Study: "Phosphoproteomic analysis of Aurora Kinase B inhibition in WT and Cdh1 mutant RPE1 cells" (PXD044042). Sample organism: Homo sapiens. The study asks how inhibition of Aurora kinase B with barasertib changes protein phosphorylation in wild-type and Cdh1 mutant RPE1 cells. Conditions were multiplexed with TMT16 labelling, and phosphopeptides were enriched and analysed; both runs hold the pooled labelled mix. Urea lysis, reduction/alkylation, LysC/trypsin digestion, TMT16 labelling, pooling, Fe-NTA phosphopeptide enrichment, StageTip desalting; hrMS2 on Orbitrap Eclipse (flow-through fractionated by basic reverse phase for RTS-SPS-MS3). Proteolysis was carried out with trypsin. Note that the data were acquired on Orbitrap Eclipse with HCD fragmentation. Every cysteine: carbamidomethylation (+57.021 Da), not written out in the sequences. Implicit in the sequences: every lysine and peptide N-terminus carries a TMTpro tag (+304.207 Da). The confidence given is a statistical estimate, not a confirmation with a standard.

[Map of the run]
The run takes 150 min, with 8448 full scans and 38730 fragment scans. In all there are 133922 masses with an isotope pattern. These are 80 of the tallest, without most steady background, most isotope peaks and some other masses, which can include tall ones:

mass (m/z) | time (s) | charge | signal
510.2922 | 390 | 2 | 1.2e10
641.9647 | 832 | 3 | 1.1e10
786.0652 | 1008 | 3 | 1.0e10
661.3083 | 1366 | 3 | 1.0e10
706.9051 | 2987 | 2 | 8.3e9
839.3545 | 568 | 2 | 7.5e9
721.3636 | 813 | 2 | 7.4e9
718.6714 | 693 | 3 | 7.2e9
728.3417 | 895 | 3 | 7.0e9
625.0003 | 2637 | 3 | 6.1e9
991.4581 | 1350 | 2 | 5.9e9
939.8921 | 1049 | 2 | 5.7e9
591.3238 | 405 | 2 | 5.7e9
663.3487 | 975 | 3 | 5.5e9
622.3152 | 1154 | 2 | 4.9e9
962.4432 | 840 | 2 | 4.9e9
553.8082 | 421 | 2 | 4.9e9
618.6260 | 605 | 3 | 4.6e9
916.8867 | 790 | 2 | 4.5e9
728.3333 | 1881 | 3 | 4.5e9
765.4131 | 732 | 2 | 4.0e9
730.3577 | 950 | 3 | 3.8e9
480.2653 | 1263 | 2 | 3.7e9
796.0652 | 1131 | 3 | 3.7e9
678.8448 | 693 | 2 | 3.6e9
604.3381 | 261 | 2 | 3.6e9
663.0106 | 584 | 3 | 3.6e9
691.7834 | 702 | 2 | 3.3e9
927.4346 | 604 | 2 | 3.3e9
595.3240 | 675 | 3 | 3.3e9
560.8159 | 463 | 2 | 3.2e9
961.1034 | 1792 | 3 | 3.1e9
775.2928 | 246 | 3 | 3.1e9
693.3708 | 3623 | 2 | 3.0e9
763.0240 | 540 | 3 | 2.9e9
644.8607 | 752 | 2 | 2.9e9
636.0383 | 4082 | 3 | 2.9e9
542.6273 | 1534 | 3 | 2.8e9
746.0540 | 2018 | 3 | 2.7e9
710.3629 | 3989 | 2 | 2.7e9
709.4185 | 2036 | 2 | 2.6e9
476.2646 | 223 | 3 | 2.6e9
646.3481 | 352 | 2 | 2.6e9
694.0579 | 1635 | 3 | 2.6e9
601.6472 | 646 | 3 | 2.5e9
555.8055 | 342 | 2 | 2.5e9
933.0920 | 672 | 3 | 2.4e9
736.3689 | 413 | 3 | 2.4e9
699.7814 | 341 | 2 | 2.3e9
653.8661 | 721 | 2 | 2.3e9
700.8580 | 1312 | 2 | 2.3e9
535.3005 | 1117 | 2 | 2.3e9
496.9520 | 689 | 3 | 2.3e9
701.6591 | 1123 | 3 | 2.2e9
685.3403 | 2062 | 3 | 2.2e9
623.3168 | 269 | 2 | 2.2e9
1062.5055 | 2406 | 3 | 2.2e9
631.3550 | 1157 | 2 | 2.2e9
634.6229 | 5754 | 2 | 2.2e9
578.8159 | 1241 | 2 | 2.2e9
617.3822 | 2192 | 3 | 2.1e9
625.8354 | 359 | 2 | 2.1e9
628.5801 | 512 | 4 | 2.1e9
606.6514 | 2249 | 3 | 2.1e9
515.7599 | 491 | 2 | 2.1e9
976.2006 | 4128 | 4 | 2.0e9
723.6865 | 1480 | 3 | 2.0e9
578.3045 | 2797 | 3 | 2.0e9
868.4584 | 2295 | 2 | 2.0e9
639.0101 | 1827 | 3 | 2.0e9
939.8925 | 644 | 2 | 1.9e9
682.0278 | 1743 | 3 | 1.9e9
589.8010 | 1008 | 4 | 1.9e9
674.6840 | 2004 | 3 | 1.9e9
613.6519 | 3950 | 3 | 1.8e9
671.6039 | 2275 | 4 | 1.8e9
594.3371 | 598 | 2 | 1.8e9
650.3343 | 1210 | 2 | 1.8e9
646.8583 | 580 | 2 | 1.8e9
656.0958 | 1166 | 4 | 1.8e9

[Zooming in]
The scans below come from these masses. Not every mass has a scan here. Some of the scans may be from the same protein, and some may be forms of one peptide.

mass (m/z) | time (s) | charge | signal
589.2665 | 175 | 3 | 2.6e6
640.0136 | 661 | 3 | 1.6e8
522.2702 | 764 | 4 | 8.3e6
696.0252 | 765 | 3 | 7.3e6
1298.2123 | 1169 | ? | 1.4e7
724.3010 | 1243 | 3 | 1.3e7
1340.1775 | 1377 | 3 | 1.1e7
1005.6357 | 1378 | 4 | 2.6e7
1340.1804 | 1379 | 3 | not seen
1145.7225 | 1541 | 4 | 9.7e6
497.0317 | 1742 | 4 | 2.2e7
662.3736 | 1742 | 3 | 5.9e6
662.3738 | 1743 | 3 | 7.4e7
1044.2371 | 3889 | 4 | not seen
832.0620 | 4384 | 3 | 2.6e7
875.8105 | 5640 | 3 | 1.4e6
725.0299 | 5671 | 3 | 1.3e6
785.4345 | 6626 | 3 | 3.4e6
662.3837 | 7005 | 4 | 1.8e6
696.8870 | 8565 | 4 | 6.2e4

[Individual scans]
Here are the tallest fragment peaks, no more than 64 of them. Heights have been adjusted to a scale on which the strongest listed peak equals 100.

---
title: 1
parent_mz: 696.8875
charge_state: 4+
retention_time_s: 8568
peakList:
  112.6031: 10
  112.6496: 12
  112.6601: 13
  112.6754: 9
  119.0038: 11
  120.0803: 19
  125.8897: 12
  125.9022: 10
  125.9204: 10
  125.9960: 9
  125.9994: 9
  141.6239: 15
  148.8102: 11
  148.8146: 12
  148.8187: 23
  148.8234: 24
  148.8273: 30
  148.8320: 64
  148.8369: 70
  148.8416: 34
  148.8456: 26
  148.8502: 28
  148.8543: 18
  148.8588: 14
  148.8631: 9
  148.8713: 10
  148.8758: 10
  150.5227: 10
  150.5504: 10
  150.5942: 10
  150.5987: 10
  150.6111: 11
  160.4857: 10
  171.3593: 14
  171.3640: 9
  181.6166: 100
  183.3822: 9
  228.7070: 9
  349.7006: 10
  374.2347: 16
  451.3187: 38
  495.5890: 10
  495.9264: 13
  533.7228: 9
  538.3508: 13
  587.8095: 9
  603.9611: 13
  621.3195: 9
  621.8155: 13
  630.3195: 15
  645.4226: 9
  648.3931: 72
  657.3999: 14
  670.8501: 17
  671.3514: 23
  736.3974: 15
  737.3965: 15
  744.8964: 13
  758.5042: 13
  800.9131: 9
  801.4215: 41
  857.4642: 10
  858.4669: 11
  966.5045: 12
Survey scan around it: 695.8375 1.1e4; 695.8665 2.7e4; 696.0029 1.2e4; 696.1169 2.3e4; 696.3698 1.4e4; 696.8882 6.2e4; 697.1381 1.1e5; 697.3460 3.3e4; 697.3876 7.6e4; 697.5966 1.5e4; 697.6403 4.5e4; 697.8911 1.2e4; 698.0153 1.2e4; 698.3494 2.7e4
Fragment assignments:
451.3187	y1
538.3508	y2
630.3195	b9^2+
736.3974	b11^2+
800.9131	b12^2+
857.4642	b13^2+
621.3195	b9-H2O^2+
670.8501	b10-H2O^2+
120.0803	immonium F
621.8155	b9-H2O^2+ isotope
671.3514	b10-H2O^2+ isotope
Proposed sequence: ILACHGTDSVLELFCILSK 70%
From: WD repeat-containing protein 3 (WDR3, Q9UNX4), if the peptide is right

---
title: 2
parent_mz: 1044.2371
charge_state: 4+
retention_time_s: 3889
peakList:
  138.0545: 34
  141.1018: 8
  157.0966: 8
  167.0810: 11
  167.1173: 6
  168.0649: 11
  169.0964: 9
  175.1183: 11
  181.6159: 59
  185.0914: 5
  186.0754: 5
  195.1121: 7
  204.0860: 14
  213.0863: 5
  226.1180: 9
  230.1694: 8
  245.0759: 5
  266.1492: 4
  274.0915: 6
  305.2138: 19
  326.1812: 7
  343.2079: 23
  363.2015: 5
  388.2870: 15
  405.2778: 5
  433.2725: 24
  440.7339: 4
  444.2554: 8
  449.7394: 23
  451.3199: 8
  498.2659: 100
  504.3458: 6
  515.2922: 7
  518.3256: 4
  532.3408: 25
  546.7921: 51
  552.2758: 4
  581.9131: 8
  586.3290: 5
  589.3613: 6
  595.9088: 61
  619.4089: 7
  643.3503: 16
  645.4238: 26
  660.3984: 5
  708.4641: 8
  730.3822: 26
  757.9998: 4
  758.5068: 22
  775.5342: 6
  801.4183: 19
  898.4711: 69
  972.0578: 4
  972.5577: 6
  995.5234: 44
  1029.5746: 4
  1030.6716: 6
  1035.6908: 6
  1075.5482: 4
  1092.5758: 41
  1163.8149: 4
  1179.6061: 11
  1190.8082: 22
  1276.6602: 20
Fragment assignments:
175.1183	y1
343.2079	y3
444.2554	y4
515.2922	y5
586.3290	y6
643.3503	y7
730.3822	y8
801.4183	y9
898.4711	y10
449.7394	y10^2+
995.5234	y11
498.2659	y11^2+
1092.5758	y12
546.7921	y12^2+
1179.6061	y13
1276.6602	y14
433.2725	b1
532.3408	b2
645.4238	b3
758.5068	b4
1190.8082	b5
595.9088	b5^2+
708.4641	b7^2+
757.9998	b8^2+
326.1812	y3-NH3
440.7339	y10-H2O^2+
1075.5482	y12-NH3
972.0578	b12-H3PO4^2+
1029.5746	b13-H3PO4^2+
405.2778	a1
504.3458	a2
141.1018	internal PA-CO
157.0966	internal PS-CO
167.0810	internal PS-H2O
167.1173	internal PP-CO
169.0964	internal PA
185.0914	internal PS
195.1121	internal PP
226.1180	internal PQ
245.0759	internal ED
266.1492	internal PPA
363.2015	internal PPPA
305.2138	whole tag
972.5577	b12-H3PO4^2+ isotope
Proposed sequence: QVLLKPQVS(ph)EDDDDS(ph)DTDEPSPPPASGAATPAR 60%; QVLLKPQVS(ph)EDDDDSDT(ph)DEPSPPPASGAATPAR 30%
From: MLX-interacting protein (MLXIP, Q9HAP2)

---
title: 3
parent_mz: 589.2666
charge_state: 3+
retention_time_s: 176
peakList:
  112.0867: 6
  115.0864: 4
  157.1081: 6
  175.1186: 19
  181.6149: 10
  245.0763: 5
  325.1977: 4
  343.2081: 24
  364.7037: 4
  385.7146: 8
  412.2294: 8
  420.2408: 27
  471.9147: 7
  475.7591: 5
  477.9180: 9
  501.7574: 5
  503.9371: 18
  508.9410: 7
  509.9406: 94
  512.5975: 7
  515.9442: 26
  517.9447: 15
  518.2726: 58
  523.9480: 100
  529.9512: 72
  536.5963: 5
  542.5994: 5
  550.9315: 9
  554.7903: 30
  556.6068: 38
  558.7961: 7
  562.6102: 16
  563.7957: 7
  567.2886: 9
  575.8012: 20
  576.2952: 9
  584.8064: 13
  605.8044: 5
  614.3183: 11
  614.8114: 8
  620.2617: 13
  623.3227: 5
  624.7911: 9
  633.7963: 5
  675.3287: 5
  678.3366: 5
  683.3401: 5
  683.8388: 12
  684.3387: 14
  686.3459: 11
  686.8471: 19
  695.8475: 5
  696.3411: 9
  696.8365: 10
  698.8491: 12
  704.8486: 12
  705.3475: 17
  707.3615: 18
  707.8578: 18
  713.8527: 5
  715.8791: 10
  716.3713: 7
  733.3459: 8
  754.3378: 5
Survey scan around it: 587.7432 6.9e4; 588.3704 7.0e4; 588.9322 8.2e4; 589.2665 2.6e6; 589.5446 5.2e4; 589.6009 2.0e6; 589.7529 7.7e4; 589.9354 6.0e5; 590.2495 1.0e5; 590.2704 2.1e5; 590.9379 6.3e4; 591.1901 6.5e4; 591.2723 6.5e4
Fragment assignments:
175.1186	y1
343.2081	y3
420.2408	b1
614.3183	b3
385.7146	b4^2+
157.1081	y1-H2O
325.1977	y3-H2O
412.2294	y4-H3PO4
624.7911	y10-H3PO4^2+
501.7574	b6-H3PO4^2+
556.6068	p-H3PO4^3+
112.0867	immonium R-NH3
Proposed sequence: DGHRYS(ph)RS(ph)PAR 75%; DGHRY(ph)SRS(ph)PAR 25%
From: CLK4-associating serine/arginine rich protein (CLASRP, Q8N2M8)

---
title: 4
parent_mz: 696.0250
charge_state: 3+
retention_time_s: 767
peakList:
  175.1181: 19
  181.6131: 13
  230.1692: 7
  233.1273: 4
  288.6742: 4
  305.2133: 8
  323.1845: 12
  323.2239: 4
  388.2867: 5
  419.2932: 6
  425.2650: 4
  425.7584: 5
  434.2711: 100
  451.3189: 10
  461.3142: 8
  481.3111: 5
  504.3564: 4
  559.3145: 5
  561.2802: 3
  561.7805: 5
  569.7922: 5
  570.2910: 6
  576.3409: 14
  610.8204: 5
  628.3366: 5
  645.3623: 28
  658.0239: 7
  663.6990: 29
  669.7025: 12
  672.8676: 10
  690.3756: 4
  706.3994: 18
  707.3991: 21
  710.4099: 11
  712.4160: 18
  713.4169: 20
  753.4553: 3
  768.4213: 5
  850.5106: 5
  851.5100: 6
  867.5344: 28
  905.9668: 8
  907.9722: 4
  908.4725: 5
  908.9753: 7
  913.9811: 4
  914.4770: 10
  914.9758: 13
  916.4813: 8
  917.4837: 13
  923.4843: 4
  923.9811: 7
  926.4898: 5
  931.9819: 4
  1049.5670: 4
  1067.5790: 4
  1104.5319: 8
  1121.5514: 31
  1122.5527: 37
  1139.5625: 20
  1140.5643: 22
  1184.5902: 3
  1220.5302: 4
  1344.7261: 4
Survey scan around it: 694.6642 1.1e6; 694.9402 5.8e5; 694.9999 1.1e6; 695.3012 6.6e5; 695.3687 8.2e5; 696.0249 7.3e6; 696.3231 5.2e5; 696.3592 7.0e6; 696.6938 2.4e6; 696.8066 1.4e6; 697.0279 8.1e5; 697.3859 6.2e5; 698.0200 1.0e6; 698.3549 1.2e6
Fragment assignments:
175.1181	y1
867.5344	y4
434.2711	y4^2+
461.3142	b1
576.3409	b2
288.6742	b2^2+
753.4553	y3-NH3
850.5106	y4-NH3
425.7584	y4-NH3^2+
559.3145	b2-NH3
645.3623	b3-H3PO4
323.1845	b3-H3PO4^2+
1121.5514	b7-H3PO4
561.2802	b7-H3PO4^2+
305.2133	whole tag
851.5100	y4-NH3 isotope
1122.5527	b7-H3PO4 isotope
Proposed sequence: RDS(ph)PTYDPYKR 98%
From: CLK4-associating serine/arginine rich protein (CLASRP, Q8N2M8)

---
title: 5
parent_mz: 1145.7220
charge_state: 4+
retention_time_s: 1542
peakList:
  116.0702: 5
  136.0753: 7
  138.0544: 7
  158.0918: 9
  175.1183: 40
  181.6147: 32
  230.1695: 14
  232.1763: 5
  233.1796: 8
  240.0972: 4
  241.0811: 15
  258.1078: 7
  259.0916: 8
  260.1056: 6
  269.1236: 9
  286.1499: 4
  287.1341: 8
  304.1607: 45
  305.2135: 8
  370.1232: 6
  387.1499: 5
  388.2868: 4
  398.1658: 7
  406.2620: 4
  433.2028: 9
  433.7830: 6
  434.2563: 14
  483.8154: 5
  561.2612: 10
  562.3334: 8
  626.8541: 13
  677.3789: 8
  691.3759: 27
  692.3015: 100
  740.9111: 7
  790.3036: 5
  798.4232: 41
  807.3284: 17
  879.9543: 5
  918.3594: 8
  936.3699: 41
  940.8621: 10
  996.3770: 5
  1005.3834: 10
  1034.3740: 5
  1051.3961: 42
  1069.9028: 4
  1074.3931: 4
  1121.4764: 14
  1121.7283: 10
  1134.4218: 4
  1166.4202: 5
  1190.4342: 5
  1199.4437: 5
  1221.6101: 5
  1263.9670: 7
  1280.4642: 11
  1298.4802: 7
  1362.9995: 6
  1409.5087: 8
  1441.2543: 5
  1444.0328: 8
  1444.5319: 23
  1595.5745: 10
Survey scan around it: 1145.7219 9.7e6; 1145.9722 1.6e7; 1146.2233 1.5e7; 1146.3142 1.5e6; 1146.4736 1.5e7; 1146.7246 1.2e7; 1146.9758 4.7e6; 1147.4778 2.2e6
Fragment assignments:
175.1183	y1
304.1607	y2
433.2028	y3
561.2612	y4
692.3015	y5
807.3284	y6
936.3699	y7
1051.3961	y8
1166.4202	y9
1280.4642	y10
1409.5087	y11
1595.5745	y13
940.8621	y15^2+
1005.3834	y16^2+
1069.9028	y17^2+
1134.4218	y18^2+
434.2563	b1
433.7830	b2^2+
562.3334	b4^2+
626.8541	b5^2+
691.3759	b6^2+
740.9111	b7^2+
798.4232	b8^2+
879.9543	b9^2+
158.0918	y1-NH3
286.1499	y2-H2O
287.1341	y2-NH3
790.3036	y6-NH3
918.3594	y7-H2O
1034.3740	y8-NH3
996.3770	y16-H2O^2+
1190.4342	y19-NH3^2+
1444.0328	y23-H3PO4^2+
406.2620	a1
240.0972	internal QE-H2O
241.0811	internal EE-H2O
258.1078	internal QE
259.0916	internal EE
260.1056	internal MQ
387.1499	internal QEE
136.0753	immonium Y
305.2135	whole tag
1444.5319	y23-H3PO4^2+ isotope
Proposed sequence: EKQEEEVDYES(ph)EEEEEREGEENDDEDMQEER 98%
From: DNA-directed RNA polymerase I subunit RPA1 (POLR1A, O95602)

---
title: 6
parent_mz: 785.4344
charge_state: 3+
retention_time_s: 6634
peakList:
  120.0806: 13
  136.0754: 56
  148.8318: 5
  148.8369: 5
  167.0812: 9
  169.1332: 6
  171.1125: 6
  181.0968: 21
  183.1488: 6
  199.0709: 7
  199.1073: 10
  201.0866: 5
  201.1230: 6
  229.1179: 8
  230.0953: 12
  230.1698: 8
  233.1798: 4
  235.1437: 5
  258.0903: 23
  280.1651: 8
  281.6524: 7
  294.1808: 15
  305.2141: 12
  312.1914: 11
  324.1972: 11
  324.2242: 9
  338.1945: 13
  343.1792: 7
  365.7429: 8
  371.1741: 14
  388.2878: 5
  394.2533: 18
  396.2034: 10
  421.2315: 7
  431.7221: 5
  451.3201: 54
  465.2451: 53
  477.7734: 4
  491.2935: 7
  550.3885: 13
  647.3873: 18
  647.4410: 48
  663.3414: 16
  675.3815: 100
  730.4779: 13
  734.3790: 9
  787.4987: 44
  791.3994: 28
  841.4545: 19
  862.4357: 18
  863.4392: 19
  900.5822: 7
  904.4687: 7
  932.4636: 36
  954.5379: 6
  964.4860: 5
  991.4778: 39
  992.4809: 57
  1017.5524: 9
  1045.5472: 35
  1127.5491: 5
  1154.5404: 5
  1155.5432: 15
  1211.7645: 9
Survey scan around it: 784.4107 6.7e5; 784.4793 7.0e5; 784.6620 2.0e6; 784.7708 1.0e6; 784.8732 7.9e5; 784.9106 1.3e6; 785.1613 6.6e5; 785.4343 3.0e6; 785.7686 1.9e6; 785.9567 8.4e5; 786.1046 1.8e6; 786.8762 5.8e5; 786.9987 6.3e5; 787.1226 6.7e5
Fragment assignments:
451.3201	y1
550.3885	y2
647.4410	y3
324.2242	y3^2+
465.2451	b1
675.3815	b3
932.4636	b5
1045.5472	b6
730.4779	y4-H3PO4
365.7429	y4-H3PO4^2+
787.4987	y5-H3PO4
394.2533	y5-H3PO4^2+
900.5822	y6-H3PO4
1211.7645	y9-H3PO4
647.3873	a3
904.4687	a5
1017.5524	a6
171.1125	internal IG
181.0968	internal PT-H2O
199.1073	internal PT
230.0953	internal PC-CO
258.0903	internal PC
294.1808	internal IPT-H2O
312.1914	internal IPT
371.1741	internal LPC
305.2141	whole tag
Proposed sequence: CPLPCIPTLIGT(ph)PVK 99%
From: Rac GTPase-activating protein 1 (RACGAP1, Q9H0H5)

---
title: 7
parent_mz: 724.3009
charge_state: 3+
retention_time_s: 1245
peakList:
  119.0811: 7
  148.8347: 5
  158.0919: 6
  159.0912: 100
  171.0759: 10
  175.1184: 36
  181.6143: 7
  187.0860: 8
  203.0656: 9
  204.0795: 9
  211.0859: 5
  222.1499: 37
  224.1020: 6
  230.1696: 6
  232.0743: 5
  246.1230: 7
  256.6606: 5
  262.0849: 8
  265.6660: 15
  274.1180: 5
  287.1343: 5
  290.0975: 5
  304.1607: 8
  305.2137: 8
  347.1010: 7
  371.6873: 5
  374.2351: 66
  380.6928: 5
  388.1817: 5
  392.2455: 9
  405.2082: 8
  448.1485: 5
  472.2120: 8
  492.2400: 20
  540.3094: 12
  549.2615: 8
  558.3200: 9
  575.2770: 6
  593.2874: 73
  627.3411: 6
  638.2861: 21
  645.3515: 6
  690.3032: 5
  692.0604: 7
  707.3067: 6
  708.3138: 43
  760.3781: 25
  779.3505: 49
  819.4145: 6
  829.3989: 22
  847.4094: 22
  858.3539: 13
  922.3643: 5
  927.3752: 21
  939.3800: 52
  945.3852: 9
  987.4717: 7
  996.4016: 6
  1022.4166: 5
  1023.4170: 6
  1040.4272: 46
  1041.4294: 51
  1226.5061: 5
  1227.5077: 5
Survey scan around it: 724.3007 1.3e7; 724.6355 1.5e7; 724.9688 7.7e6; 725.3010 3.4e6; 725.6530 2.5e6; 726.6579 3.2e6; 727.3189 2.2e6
Fragment assignments:
175.1184	y1
304.1607	y2
405.2082	y3
492.2400	y4
593.2874	y5
708.3138	y6
779.3505	y7
939.3800	y8
1040.4272	y9
1226.5061	y10
472.2120	b1
858.3539	b5
945.3852	b6
158.0919	y1-NH3
287.1343	y2-NH3
388.1817	y3-NH3
575.2770	y5-H2O
690.3032	y6-H2O
1022.4166	y9-H2O
558.3200	b3-H3PO4
638.2861	b3-H2O
645.3515	b4-H3PO4
760.3781	b5-H3PO4
847.4094	b6-H3PO4
927.3752	b6-H2O
203.0656	internal SD
204.0795	internal CA-CO
232.0743	internal CA
246.1230	internal SW-CO
262.0849	internal TC
274.1180	internal SW
290.0975	internal SSD
347.1010	internal CAD
448.1485	internal TCAD
159.0912	immonium W
305.2137	whole tag
1023.4170	y9-H2O isotope
1041.4294	y9 isotope
1227.5077	y10 isotope
Proposed sequence: S(ph)PSSDSWTCADTSTER 98%
From: ADP-ribosylation factor GTPase-activating protein 1 (ARFGAP1, Q8N6T3)

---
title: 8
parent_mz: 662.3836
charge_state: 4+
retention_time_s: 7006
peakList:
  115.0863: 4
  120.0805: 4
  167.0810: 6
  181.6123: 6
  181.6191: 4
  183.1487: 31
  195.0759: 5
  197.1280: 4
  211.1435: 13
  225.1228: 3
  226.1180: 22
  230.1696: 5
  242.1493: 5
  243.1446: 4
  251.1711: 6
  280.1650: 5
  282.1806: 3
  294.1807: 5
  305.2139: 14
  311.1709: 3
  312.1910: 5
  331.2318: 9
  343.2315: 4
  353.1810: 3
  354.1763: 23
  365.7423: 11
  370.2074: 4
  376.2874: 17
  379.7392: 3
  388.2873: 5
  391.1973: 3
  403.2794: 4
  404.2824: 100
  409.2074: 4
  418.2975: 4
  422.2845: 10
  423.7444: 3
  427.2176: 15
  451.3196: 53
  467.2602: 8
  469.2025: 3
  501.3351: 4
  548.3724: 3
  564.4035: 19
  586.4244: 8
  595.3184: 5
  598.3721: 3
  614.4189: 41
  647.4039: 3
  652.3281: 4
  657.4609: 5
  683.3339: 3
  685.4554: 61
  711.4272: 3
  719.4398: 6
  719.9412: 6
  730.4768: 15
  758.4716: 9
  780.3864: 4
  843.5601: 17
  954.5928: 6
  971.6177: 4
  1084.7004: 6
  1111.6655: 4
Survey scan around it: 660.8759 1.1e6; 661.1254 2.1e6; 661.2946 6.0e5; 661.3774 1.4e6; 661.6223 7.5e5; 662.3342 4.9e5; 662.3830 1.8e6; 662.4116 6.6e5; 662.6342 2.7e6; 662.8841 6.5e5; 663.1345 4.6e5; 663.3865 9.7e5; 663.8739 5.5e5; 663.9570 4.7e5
Fragment assignments:
451.3196	y1
564.4035	y2
331.2318	y3^2+
404.2824	b1
501.3351	b2
614.4189	b3
685.4554	b4
1111.6655	b8
730.4768	y4-H3PO4
365.7423	y4-H3PO4^2+
843.5601	y5-H3PO4
422.2845	y5-H3PO4^2+
971.6177	y6-H3PO4
1084.7004	y7-H3PO4
719.4398	y10-H3PO4^2+
376.2874	a1
586.4244	a3
657.4609	a4
183.1487	internal PL-CO
211.1435	internal PL
226.1180	internal PQ
242.1493	internal QL
282.1806	internal PLA
294.1807	internal PIT-H2O
312.1910	internal PIT
354.1763	internal PQQ
370.2074	internal QQL
427.2176	internal PITD
467.2602	internal PQQL
469.2025	internal DPQQ
595.3184	internal PQQLQ
652.3281	internal PITDPQ
305.2139	whole tag
719.9412	y10-H3PO4^2+ isotope
Proposed sequence: VPLAPITDPQQLQLS(ph)PLK 99%
From: Ribonucleoside-diphosphate reductase subunit M2 (RRM2, P31350)

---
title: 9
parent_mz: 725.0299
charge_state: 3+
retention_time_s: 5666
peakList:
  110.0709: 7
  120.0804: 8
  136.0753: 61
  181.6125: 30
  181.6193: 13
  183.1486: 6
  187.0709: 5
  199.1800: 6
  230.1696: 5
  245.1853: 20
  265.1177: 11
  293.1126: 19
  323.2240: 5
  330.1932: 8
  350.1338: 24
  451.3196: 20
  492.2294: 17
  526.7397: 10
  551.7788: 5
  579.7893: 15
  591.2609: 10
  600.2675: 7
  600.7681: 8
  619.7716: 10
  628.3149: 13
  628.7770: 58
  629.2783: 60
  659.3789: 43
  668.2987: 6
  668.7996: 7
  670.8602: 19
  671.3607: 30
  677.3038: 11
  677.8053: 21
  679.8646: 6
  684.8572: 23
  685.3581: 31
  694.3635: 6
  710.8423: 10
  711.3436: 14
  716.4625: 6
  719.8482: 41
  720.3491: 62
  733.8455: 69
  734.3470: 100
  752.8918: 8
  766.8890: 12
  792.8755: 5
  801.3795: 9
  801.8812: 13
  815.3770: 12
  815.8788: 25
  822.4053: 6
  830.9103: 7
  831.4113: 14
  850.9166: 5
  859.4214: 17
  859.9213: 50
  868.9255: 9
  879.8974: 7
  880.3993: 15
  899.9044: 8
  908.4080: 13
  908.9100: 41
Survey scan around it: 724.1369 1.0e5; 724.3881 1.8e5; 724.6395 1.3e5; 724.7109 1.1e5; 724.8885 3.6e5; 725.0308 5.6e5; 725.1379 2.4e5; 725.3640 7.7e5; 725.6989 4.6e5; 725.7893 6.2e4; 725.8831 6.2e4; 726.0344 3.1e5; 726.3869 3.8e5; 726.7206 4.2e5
Fragment assignments:
245.1853	y2
492.2294	b5^2+
600.2675	b7^2+
628.7770	b8^2+
677.3038	b9^2+
733.8455	b10^2+
815.3770	b11^2+
879.8974	b12^2+
908.4080	b13^2+
659.3789	b3-H3PO4
330.1932	b3-H3PO4^2+
526.7397	b6-H2O^2+
591.2609	b7-H2O^2+
579.7893	b8-H3PO4^2+
619.7716	b8-H2O^2+
628.3149	b9-H3PO4^2+
668.2987	b9-H2O^2+
684.8572	b10-H3PO4^2+
830.9103	b12-H3PO4^2+
859.4214	b13-H3PO4^2+
899.9044	b13-NH3^2+
350.1338	internal YEG
136.0753	immonium Y
600.7681	b7^2+ isotope
629.2783	b8^2+ isotope
668.7996	b9-H2O^2+ isotope
685.3581	b10-H3PO4^2+ isotope
734.3470	b10^2+ isotope
Proposed sequence: RES(ph)PESEGPIYEGLIL 99%
From: Vacuolar protein sorting-associated protein 35 (VPS35, Q96QK1)

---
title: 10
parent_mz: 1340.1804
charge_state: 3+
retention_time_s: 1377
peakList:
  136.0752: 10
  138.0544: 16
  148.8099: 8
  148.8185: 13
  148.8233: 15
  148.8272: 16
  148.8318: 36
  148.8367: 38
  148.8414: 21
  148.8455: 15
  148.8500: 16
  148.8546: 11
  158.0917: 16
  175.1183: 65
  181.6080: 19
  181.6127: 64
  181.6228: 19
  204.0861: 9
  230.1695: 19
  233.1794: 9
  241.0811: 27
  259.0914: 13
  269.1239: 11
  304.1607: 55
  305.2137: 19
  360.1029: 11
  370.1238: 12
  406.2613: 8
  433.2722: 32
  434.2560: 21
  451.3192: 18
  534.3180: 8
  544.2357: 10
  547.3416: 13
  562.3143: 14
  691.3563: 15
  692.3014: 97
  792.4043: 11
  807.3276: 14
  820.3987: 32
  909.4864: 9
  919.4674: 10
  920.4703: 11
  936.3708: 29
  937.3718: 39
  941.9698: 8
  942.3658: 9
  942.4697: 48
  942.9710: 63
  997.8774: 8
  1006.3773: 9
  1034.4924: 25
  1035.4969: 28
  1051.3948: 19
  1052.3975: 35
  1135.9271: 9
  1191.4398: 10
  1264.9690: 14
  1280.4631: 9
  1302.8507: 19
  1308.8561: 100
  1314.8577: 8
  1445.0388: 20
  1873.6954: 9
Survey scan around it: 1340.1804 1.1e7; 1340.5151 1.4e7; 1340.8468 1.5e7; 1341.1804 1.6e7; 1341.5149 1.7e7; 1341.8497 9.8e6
Against scan 5, this peptide measures about 561.34 Da lighter. The peaks in common include scan 5's y1, y2, y5, y6, y7, y8 and y10.
Fragment assignments:
175.1183	y1
304.1607	y2
692.3014	y5
807.3276	y6
936.3708	y7
1051.3948	y8
1280.4631	y10
433.2722	b1
562.3143	b2
691.3563	b3
820.3987	b4
919.4674	b5
1034.4924	b6
158.0917	y1-NH3
544.2357	y4-NH3
534.3180	a2
792.4043	a4
360.1029	internal DDE
136.0752	immonium Y
305.2137	whole tag
920.4703	b5 isotope
1035.4969	b6 isotope
Proposed sequence: QEEEVDY(ph)ESEEEEEREGEENDDEDMQEER 60%; QEEEVDYES(ph)EEEEEREGEENDDEDMQEER 30%
From: DNA-directed RNA polymerase I subunit RPA1 (POLR1A, O95602)

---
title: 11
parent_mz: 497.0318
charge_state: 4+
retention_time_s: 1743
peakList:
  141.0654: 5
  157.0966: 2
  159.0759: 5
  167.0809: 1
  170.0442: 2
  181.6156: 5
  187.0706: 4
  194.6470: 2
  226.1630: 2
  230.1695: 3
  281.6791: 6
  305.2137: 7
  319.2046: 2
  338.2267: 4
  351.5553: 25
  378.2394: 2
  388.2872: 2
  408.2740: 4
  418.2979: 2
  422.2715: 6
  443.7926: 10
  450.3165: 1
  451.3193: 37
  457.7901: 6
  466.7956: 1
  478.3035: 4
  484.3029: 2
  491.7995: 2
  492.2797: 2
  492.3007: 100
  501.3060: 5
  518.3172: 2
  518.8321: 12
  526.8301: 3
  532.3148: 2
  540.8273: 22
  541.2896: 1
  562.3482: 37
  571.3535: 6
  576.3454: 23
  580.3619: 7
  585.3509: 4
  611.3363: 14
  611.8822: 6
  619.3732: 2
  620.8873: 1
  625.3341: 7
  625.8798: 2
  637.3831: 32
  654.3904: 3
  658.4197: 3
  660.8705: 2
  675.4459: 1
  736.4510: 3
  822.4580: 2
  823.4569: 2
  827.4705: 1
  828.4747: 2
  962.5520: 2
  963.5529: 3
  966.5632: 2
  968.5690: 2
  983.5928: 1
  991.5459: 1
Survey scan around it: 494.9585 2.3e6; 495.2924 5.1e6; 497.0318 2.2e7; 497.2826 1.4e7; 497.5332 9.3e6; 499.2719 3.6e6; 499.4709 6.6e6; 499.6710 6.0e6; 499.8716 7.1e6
Fragment assignments:
451.3193	y1
226.1630	y1^2+
580.3619	y2
637.3831	y3
736.4510	y4
418.2979	b1
675.4459	b3
338.2267	b3^2+
422.2715	b5^2+
457.7901	b6^2+
541.2896	b7^2+
625.3341	b9^2+
562.3482	y2-H2O
281.6791	y2-H2O^2+
619.3732	y3-H2O
658.4197	b3-NH3
378.2394	b4-NH3^2+
983.5928	b7-H3PO4
492.3007	b7-H3PO4^2+
540.8273	b8-H3PO4^2+
576.3454	b9-H3PO4^2+
625.8798	b10-H3PO4^2+
654.3904	b11-H3PO4^2+
157.0966	internal VG
159.0759	internal GE-CO
187.0706	internal GE
305.2137	whole tag
Proposed sequence: LTRPAAS(ph)PAVGEK 99%
From: CLK4-associating serine/arginine rich protein (CLASRP, Q8N2M8)

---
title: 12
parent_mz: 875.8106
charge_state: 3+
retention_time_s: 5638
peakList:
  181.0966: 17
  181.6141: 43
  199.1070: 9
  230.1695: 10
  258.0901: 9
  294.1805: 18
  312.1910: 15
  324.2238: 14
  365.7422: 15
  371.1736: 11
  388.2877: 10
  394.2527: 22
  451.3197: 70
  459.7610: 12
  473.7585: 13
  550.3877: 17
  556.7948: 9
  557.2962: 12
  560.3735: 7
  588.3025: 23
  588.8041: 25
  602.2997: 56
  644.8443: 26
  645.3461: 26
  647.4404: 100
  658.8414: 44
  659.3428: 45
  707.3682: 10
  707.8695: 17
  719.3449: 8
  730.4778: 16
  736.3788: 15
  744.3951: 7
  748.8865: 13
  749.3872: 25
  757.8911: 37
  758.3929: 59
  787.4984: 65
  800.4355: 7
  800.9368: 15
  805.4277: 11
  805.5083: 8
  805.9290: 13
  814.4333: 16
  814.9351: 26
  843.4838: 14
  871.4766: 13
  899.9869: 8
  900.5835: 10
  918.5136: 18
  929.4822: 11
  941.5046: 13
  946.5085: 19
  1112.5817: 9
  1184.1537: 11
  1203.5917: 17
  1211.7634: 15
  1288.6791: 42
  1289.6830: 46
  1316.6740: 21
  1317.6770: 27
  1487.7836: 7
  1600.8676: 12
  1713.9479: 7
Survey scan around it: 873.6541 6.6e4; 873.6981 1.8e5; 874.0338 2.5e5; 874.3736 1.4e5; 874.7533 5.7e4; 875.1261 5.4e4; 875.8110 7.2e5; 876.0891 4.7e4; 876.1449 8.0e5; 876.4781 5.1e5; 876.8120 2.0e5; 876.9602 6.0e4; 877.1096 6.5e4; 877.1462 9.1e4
Relative to scan 6, this peptide measures about 271.13 Da heavier. Shared peaks include scan 6's y1, y2, y3 and y3^2+. Shifted by that mass: that scan's b1 to 736.3788 (b3 here), b3 to 946.5085 (b5 here), b5 to 1203.5917 (b7 here), b6 to 1316.6740 (b8 here).
Fragment assignments:
451.3197	y1
550.3877	y2
647.4404	y3
324.2238	y3^2+
736.3788	b3
946.5085	b5
473.7585	b5^2+
1203.5917	b7
602.2997	b7^2+
1316.6740	b8
658.8414	b8^2+
707.3682	b9^2+
757.8911	b10^2+
814.4333	b11^2+
730.4778	y4-H3PO4
365.7422	y4-H3PO4^2+
787.4984	y5-H3PO4
394.2527	y5-H3PO4^2+
900.5835	y6-H3PO4
1211.7634	y9-H3PO4
719.3449	b3-NH3
929.4822	b5-NH3
748.8865	b10-H2O^2+
805.4277	b11-H2O^2+
918.5136	a5
1288.6791	a8
181.0966	internal PT-H2O
199.1070	internal PT
258.0901	internal CP
294.1805	internal IPT-H2O
312.1910	internal IPT
371.1736	internal CPL
659.3428	b8^2+ isotope
758.3929	b10^2+ isotope
805.9290	b11-H2O^2+ isotope
814.9351	b11^2+ isotope
1289.6830	a8 isotope
1317.6770	b8 isotope
Proposed sequence: DRCPLPCIPTLIGT(ph)PVK 99%
From: Rac GTPase-activating protein 1 (RACGAP1, Q9H0H5)

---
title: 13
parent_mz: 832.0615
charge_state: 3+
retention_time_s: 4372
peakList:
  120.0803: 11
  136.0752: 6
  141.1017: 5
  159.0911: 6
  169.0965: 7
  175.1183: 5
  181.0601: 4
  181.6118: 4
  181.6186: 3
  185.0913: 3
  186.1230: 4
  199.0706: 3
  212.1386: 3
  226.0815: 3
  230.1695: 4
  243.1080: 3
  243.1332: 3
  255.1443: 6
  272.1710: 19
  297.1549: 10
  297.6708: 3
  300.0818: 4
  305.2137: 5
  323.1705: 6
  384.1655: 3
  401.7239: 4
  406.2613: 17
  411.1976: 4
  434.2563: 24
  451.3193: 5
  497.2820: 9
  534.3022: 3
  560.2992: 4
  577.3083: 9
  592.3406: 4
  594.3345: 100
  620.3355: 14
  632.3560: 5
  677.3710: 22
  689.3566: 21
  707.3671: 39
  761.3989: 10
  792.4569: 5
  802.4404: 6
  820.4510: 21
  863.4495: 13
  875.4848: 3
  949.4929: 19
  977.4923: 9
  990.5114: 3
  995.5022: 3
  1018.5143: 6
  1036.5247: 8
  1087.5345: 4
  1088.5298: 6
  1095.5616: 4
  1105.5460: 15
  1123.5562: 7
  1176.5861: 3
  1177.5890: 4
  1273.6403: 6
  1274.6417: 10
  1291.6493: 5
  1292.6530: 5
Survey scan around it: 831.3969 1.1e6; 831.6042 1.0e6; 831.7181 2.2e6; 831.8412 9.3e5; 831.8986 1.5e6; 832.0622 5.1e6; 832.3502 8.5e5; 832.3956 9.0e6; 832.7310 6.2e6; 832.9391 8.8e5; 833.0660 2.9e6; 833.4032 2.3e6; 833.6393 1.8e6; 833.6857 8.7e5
Fragment assignments:
175.1183	y1
272.1710	y2
497.2820	y4
594.3345	y5
297.6708	y5^2+
434.2563	b1
620.3355	b2
707.3671	b3
820.4510	b4
949.4929	b5
1036.5247	b6
1123.5562	b7
1291.6493	b9
255.1443	y2-NH3
577.3083	y5-NH3
677.3710	y6-H3PO4
863.4495	y7-H3PO4
977.4923	y8-H3PO4
1176.5861	y10-H3PO4
689.3566	b3-H2O
802.4404	b4-H2O
1018.5143	b6-H2O
1105.5460	b7-H2O
1273.6403	b9-H2O
406.2613	a1
592.3406	a2
792.4569	a4
1095.5616	a7
141.1017	internal PA-CO
169.0965	internal PA
185.0913	internal SP
243.1080	internal QN
243.1332	internal LE
297.1549	internal PAQ
323.1705	internal PPQ
411.1976	internal PAQN
159.0911	immonium W
305.2137	whole tag
1177.5890	y10-H3PO4 isotope
1292.6530	b9 isotope
Proposed sequence: EWSLESSPAQNWT(ph)PPQPR 98%
From: ADP-ribosylation factor GTPase-activating protein 1 (ARFGAP1, Q8N6T3)

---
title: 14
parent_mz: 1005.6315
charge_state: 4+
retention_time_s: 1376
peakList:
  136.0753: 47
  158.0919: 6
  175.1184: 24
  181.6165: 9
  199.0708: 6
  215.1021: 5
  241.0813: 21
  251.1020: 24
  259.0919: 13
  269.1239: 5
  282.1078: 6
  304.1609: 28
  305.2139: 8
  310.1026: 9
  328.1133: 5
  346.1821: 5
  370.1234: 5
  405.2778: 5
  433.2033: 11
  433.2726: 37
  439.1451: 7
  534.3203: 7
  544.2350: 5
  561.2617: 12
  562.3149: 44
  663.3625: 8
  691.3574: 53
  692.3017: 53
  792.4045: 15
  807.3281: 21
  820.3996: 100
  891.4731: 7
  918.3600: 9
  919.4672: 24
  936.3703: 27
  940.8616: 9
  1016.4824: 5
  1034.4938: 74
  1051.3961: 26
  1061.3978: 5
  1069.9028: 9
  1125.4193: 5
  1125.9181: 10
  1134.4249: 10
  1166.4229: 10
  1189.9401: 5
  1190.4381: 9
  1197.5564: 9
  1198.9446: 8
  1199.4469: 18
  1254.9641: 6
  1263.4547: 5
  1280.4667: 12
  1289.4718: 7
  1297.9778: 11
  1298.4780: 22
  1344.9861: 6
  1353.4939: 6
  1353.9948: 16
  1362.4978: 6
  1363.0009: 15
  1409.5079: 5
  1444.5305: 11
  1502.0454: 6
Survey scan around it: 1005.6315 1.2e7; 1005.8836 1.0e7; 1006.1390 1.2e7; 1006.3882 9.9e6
Fragment assignments:
175.1184	y1
304.1609	y2
433.2033	y3
561.2617	y4
692.3017	y5
807.3281	y6
936.3703	y7
1051.3961	y8
1166.4229	y9
1280.4667	y10
1409.5079	y11
940.8616	y15^2+
1069.9028	y17^2+
1134.4249	y18^2+
1198.9446	y19^2+
433.2726	b1
562.3149	b2
691.3574	b3
820.3996	b4
919.4672	b5
1034.4938	b6
1197.5564	b7
158.0919	y1-NH3
544.2350	y4-NH3
918.3600	y7-H2O
1061.3978	y17-NH3^2+
1125.4193	y18-H2O^2+
1125.9181	y18-NH3^2+
1189.9401	y19-H2O^2+
1190.4381	y19-NH3^2+
1254.9641	y20-NH3^2+
1297.9778	y21-H3PO4^2+
1362.4978	y22-H3PO4^2+
1016.4824	b6-H2O
405.2778	a1
534.3203	a2
663.3625	a3
792.4045	a4
891.4731	a5
215.1021	internal VD
241.0813	internal EE-H2O
259.0919	internal EE
136.0753	immonium Y
305.2139	whole tag
1199.4469	y19^2+ isotope
1298.4780	y21-H3PO4^2+ isotope
1363.0009	y22-H3PO4^2+ isotope
Proposed sequence: QEEEVDYES(ph)EEEEEREGEENDDEDMQEER with an M+1 precursor 90%
From: DNA-directed RNA polymerase I subunit RPA1 (POLR1A, O95602)

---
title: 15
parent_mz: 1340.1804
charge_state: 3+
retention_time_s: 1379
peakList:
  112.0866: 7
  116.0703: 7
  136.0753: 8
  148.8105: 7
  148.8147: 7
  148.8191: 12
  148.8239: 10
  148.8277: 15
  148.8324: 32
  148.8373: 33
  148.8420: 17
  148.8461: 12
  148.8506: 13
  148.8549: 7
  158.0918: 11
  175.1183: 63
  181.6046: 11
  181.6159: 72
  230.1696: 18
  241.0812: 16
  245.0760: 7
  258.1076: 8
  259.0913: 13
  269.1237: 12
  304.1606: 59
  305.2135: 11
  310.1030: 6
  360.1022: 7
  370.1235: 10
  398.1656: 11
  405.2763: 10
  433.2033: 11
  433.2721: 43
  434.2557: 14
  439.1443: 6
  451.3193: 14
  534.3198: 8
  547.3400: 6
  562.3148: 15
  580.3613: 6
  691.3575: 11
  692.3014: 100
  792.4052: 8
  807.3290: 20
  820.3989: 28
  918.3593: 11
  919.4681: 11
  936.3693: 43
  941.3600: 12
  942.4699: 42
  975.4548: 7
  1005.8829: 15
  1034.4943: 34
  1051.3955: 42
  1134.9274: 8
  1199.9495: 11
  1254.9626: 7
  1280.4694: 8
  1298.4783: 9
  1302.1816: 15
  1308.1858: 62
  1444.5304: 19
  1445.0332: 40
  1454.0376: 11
Compared with scan 5, this peptide measures about 561.34 Da lighter. Recurring here: that scan's y1, y2, y3, y5, y6, y7, y8 and y10.
Fragment assignments:
175.1183	y1
304.1606	y2
433.2033	y3
692.3014	y5
807.3290	y6
936.3693	y7
1051.3955	y8
1280.4694	y10
433.2721	b1
562.3148	b2
691.3575	b3
820.3989	b4
919.4681	b5
1034.4943	b6
158.0918	y1-NH3
918.3593	y7-H2O
1254.9626	y20-NH3^2+
1298.4783	y21-NH3^2+
405.2763	a1
534.3198	a2
792.4052	a4
241.0812	internal EE-H2O
245.0760	internal DE
258.1076	internal QE
259.0913	internal EE
360.1022	internal DDE
112.0866	immonium R-NH3
136.0753	immonium Y
305.2135	whole tag
Proposed sequence: QEEEVDY(ph)ESEEEEEREGEENDDEDMQEER 55%; QEEEVDYES(ph)EEEEEREGEENDDEDMQEER 45%
From: DNA-directed RNA polymerase I subunit RPA1 (POLR1A, O95602)

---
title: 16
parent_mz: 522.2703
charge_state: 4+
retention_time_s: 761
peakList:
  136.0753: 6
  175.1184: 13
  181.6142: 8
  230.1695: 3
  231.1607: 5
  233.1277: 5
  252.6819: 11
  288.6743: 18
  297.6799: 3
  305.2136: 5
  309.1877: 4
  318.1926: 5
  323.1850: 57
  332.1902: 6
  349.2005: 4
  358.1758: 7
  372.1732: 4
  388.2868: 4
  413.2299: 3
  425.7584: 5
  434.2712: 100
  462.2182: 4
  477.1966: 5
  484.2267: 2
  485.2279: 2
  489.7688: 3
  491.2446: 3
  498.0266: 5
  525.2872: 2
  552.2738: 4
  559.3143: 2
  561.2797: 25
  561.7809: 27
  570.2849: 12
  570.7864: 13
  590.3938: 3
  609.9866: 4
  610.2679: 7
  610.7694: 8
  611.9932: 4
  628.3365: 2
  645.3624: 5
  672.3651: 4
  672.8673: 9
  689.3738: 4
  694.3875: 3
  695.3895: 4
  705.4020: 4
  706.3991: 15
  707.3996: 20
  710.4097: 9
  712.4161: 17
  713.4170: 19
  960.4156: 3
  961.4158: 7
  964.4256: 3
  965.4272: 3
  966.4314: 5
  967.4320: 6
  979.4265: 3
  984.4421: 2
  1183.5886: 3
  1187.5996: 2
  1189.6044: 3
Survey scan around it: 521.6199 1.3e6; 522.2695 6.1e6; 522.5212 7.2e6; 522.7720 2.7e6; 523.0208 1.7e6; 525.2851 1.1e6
The same neutral mass as scan 4, at another charge and at about the same time. The peaks in common include scan 4's b2^2+, y1 and y4^2+.
Fragment assignments:
175.1184	y1
434.2712	y4^2+
672.3651	y8^2+
231.1607	b1^2+
288.6743	b2^2+
372.1732	b3^2+
610.2679	b7^2+
590.3938	y2-NH3
425.7584	y4-NH3^2+
559.3143	b2-NH3
645.3624	b3-H3PO4
323.1850	b3-H3PO4^2+
462.2182	b5-H2O^2+
561.2797	b7-H3PO4^2+
477.1966	internal PTYD
136.0753	immonium Y
305.2136	whole tag
561.7809	b7-H3PO4^2+ isotope
610.7694	b7^2+ isotope
Proposed sequence: RDS(ph)PTYDPYKR 99%
From: CLK4-associating serine/arginine rich protein (CLASRP, Q8N2M8)

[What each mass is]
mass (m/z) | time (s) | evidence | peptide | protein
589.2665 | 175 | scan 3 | DGHRYS(ph)RS(ph)PAR (site uncertain) | CLASRP
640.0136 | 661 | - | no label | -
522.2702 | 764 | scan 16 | RDS(ph)PTYDPYKR | CLASRP
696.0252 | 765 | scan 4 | RDS(ph)PTYDPYKR | CLASRP
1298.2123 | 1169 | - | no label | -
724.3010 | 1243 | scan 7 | S(ph)PSSDSWTCADTSTER | ARFGAP1
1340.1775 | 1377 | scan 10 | QEEEVDY(ph)ESEEEEEREGEENDDEDMQEER (site uncertain) | POLR1A
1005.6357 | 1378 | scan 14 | QEEEVDYES(ph)EEEEEREGEENDDEDMQEER with an M+1 precursor | POLR1A
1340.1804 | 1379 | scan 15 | QEEEVDY(ph)ESEEEEEREGEENDDEDMQEER (site uncertain) | POLR1A
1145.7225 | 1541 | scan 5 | EKQEEEVDYES(ph)EEEEEREGEENDDEDMQEER | POLR1A
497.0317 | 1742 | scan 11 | LTRPAAS(ph)PAVGEK | CLASRP
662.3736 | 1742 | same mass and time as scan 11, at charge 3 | LTRPAAS(ph)PAVGEK | CLASRP
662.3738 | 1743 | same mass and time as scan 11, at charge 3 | LTRPAAS(ph)PAVGEK | CLASRP
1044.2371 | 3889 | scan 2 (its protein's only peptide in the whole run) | QVLLKPQVS(ph)EDDDDS(ph)DTDEPSPPPASGAATPAR (site uncertain) | MLXIP (rests on one peptide)
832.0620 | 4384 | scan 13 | EWSLESSPAQNWT(ph)PPQPR | ARFGAP1
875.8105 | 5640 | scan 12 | DRCPLPCIPTLIGT(ph)PVK | RACGAP1
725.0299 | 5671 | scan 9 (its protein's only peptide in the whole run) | RES(ph)PESEGPIYEGLIL | VPS35 (rests on one peptide)
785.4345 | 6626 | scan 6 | CPLPCIPTLIGT(ph)PVK | RACGAP1
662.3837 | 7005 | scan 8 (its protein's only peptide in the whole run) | VPLAPITDPQQLQLS(ph)PLK | RRM2 (rests on one peptide)
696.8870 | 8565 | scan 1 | ILACHGTDSVLELFCILSK (uncertain) | WDR3, if the peptide is right

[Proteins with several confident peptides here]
- Scans 3, 4, 11 and 16: 3 peptides of CLK4-associating serine/arginine rich protein (CLASRP, Q8N2M8). These scans cover residues 292-302, 449-459 and 541-553 of its 674 residues.
- Scans 5, 10, 14 and 15: 2 peptides of DNA-directed RNA polymerase I subunit RPA1 (POLR1A, O95602). These scans cover residues 1419-1449 of its 1720 residues.
- Scans 6 and 12: 2 peptides of Rac GTPase-activating protein 1 (RACGAP1, Q9H0H5). These scans cover residues 329-345 of its 632 residues.
- Scans 7 and 13: 2 peptides of ADP-ribosylation factor GTPase-activating protein 1 (ARFGAP1, Q8N6T3). These scans cover residues 123-140 and 343-358 of its 406 residues.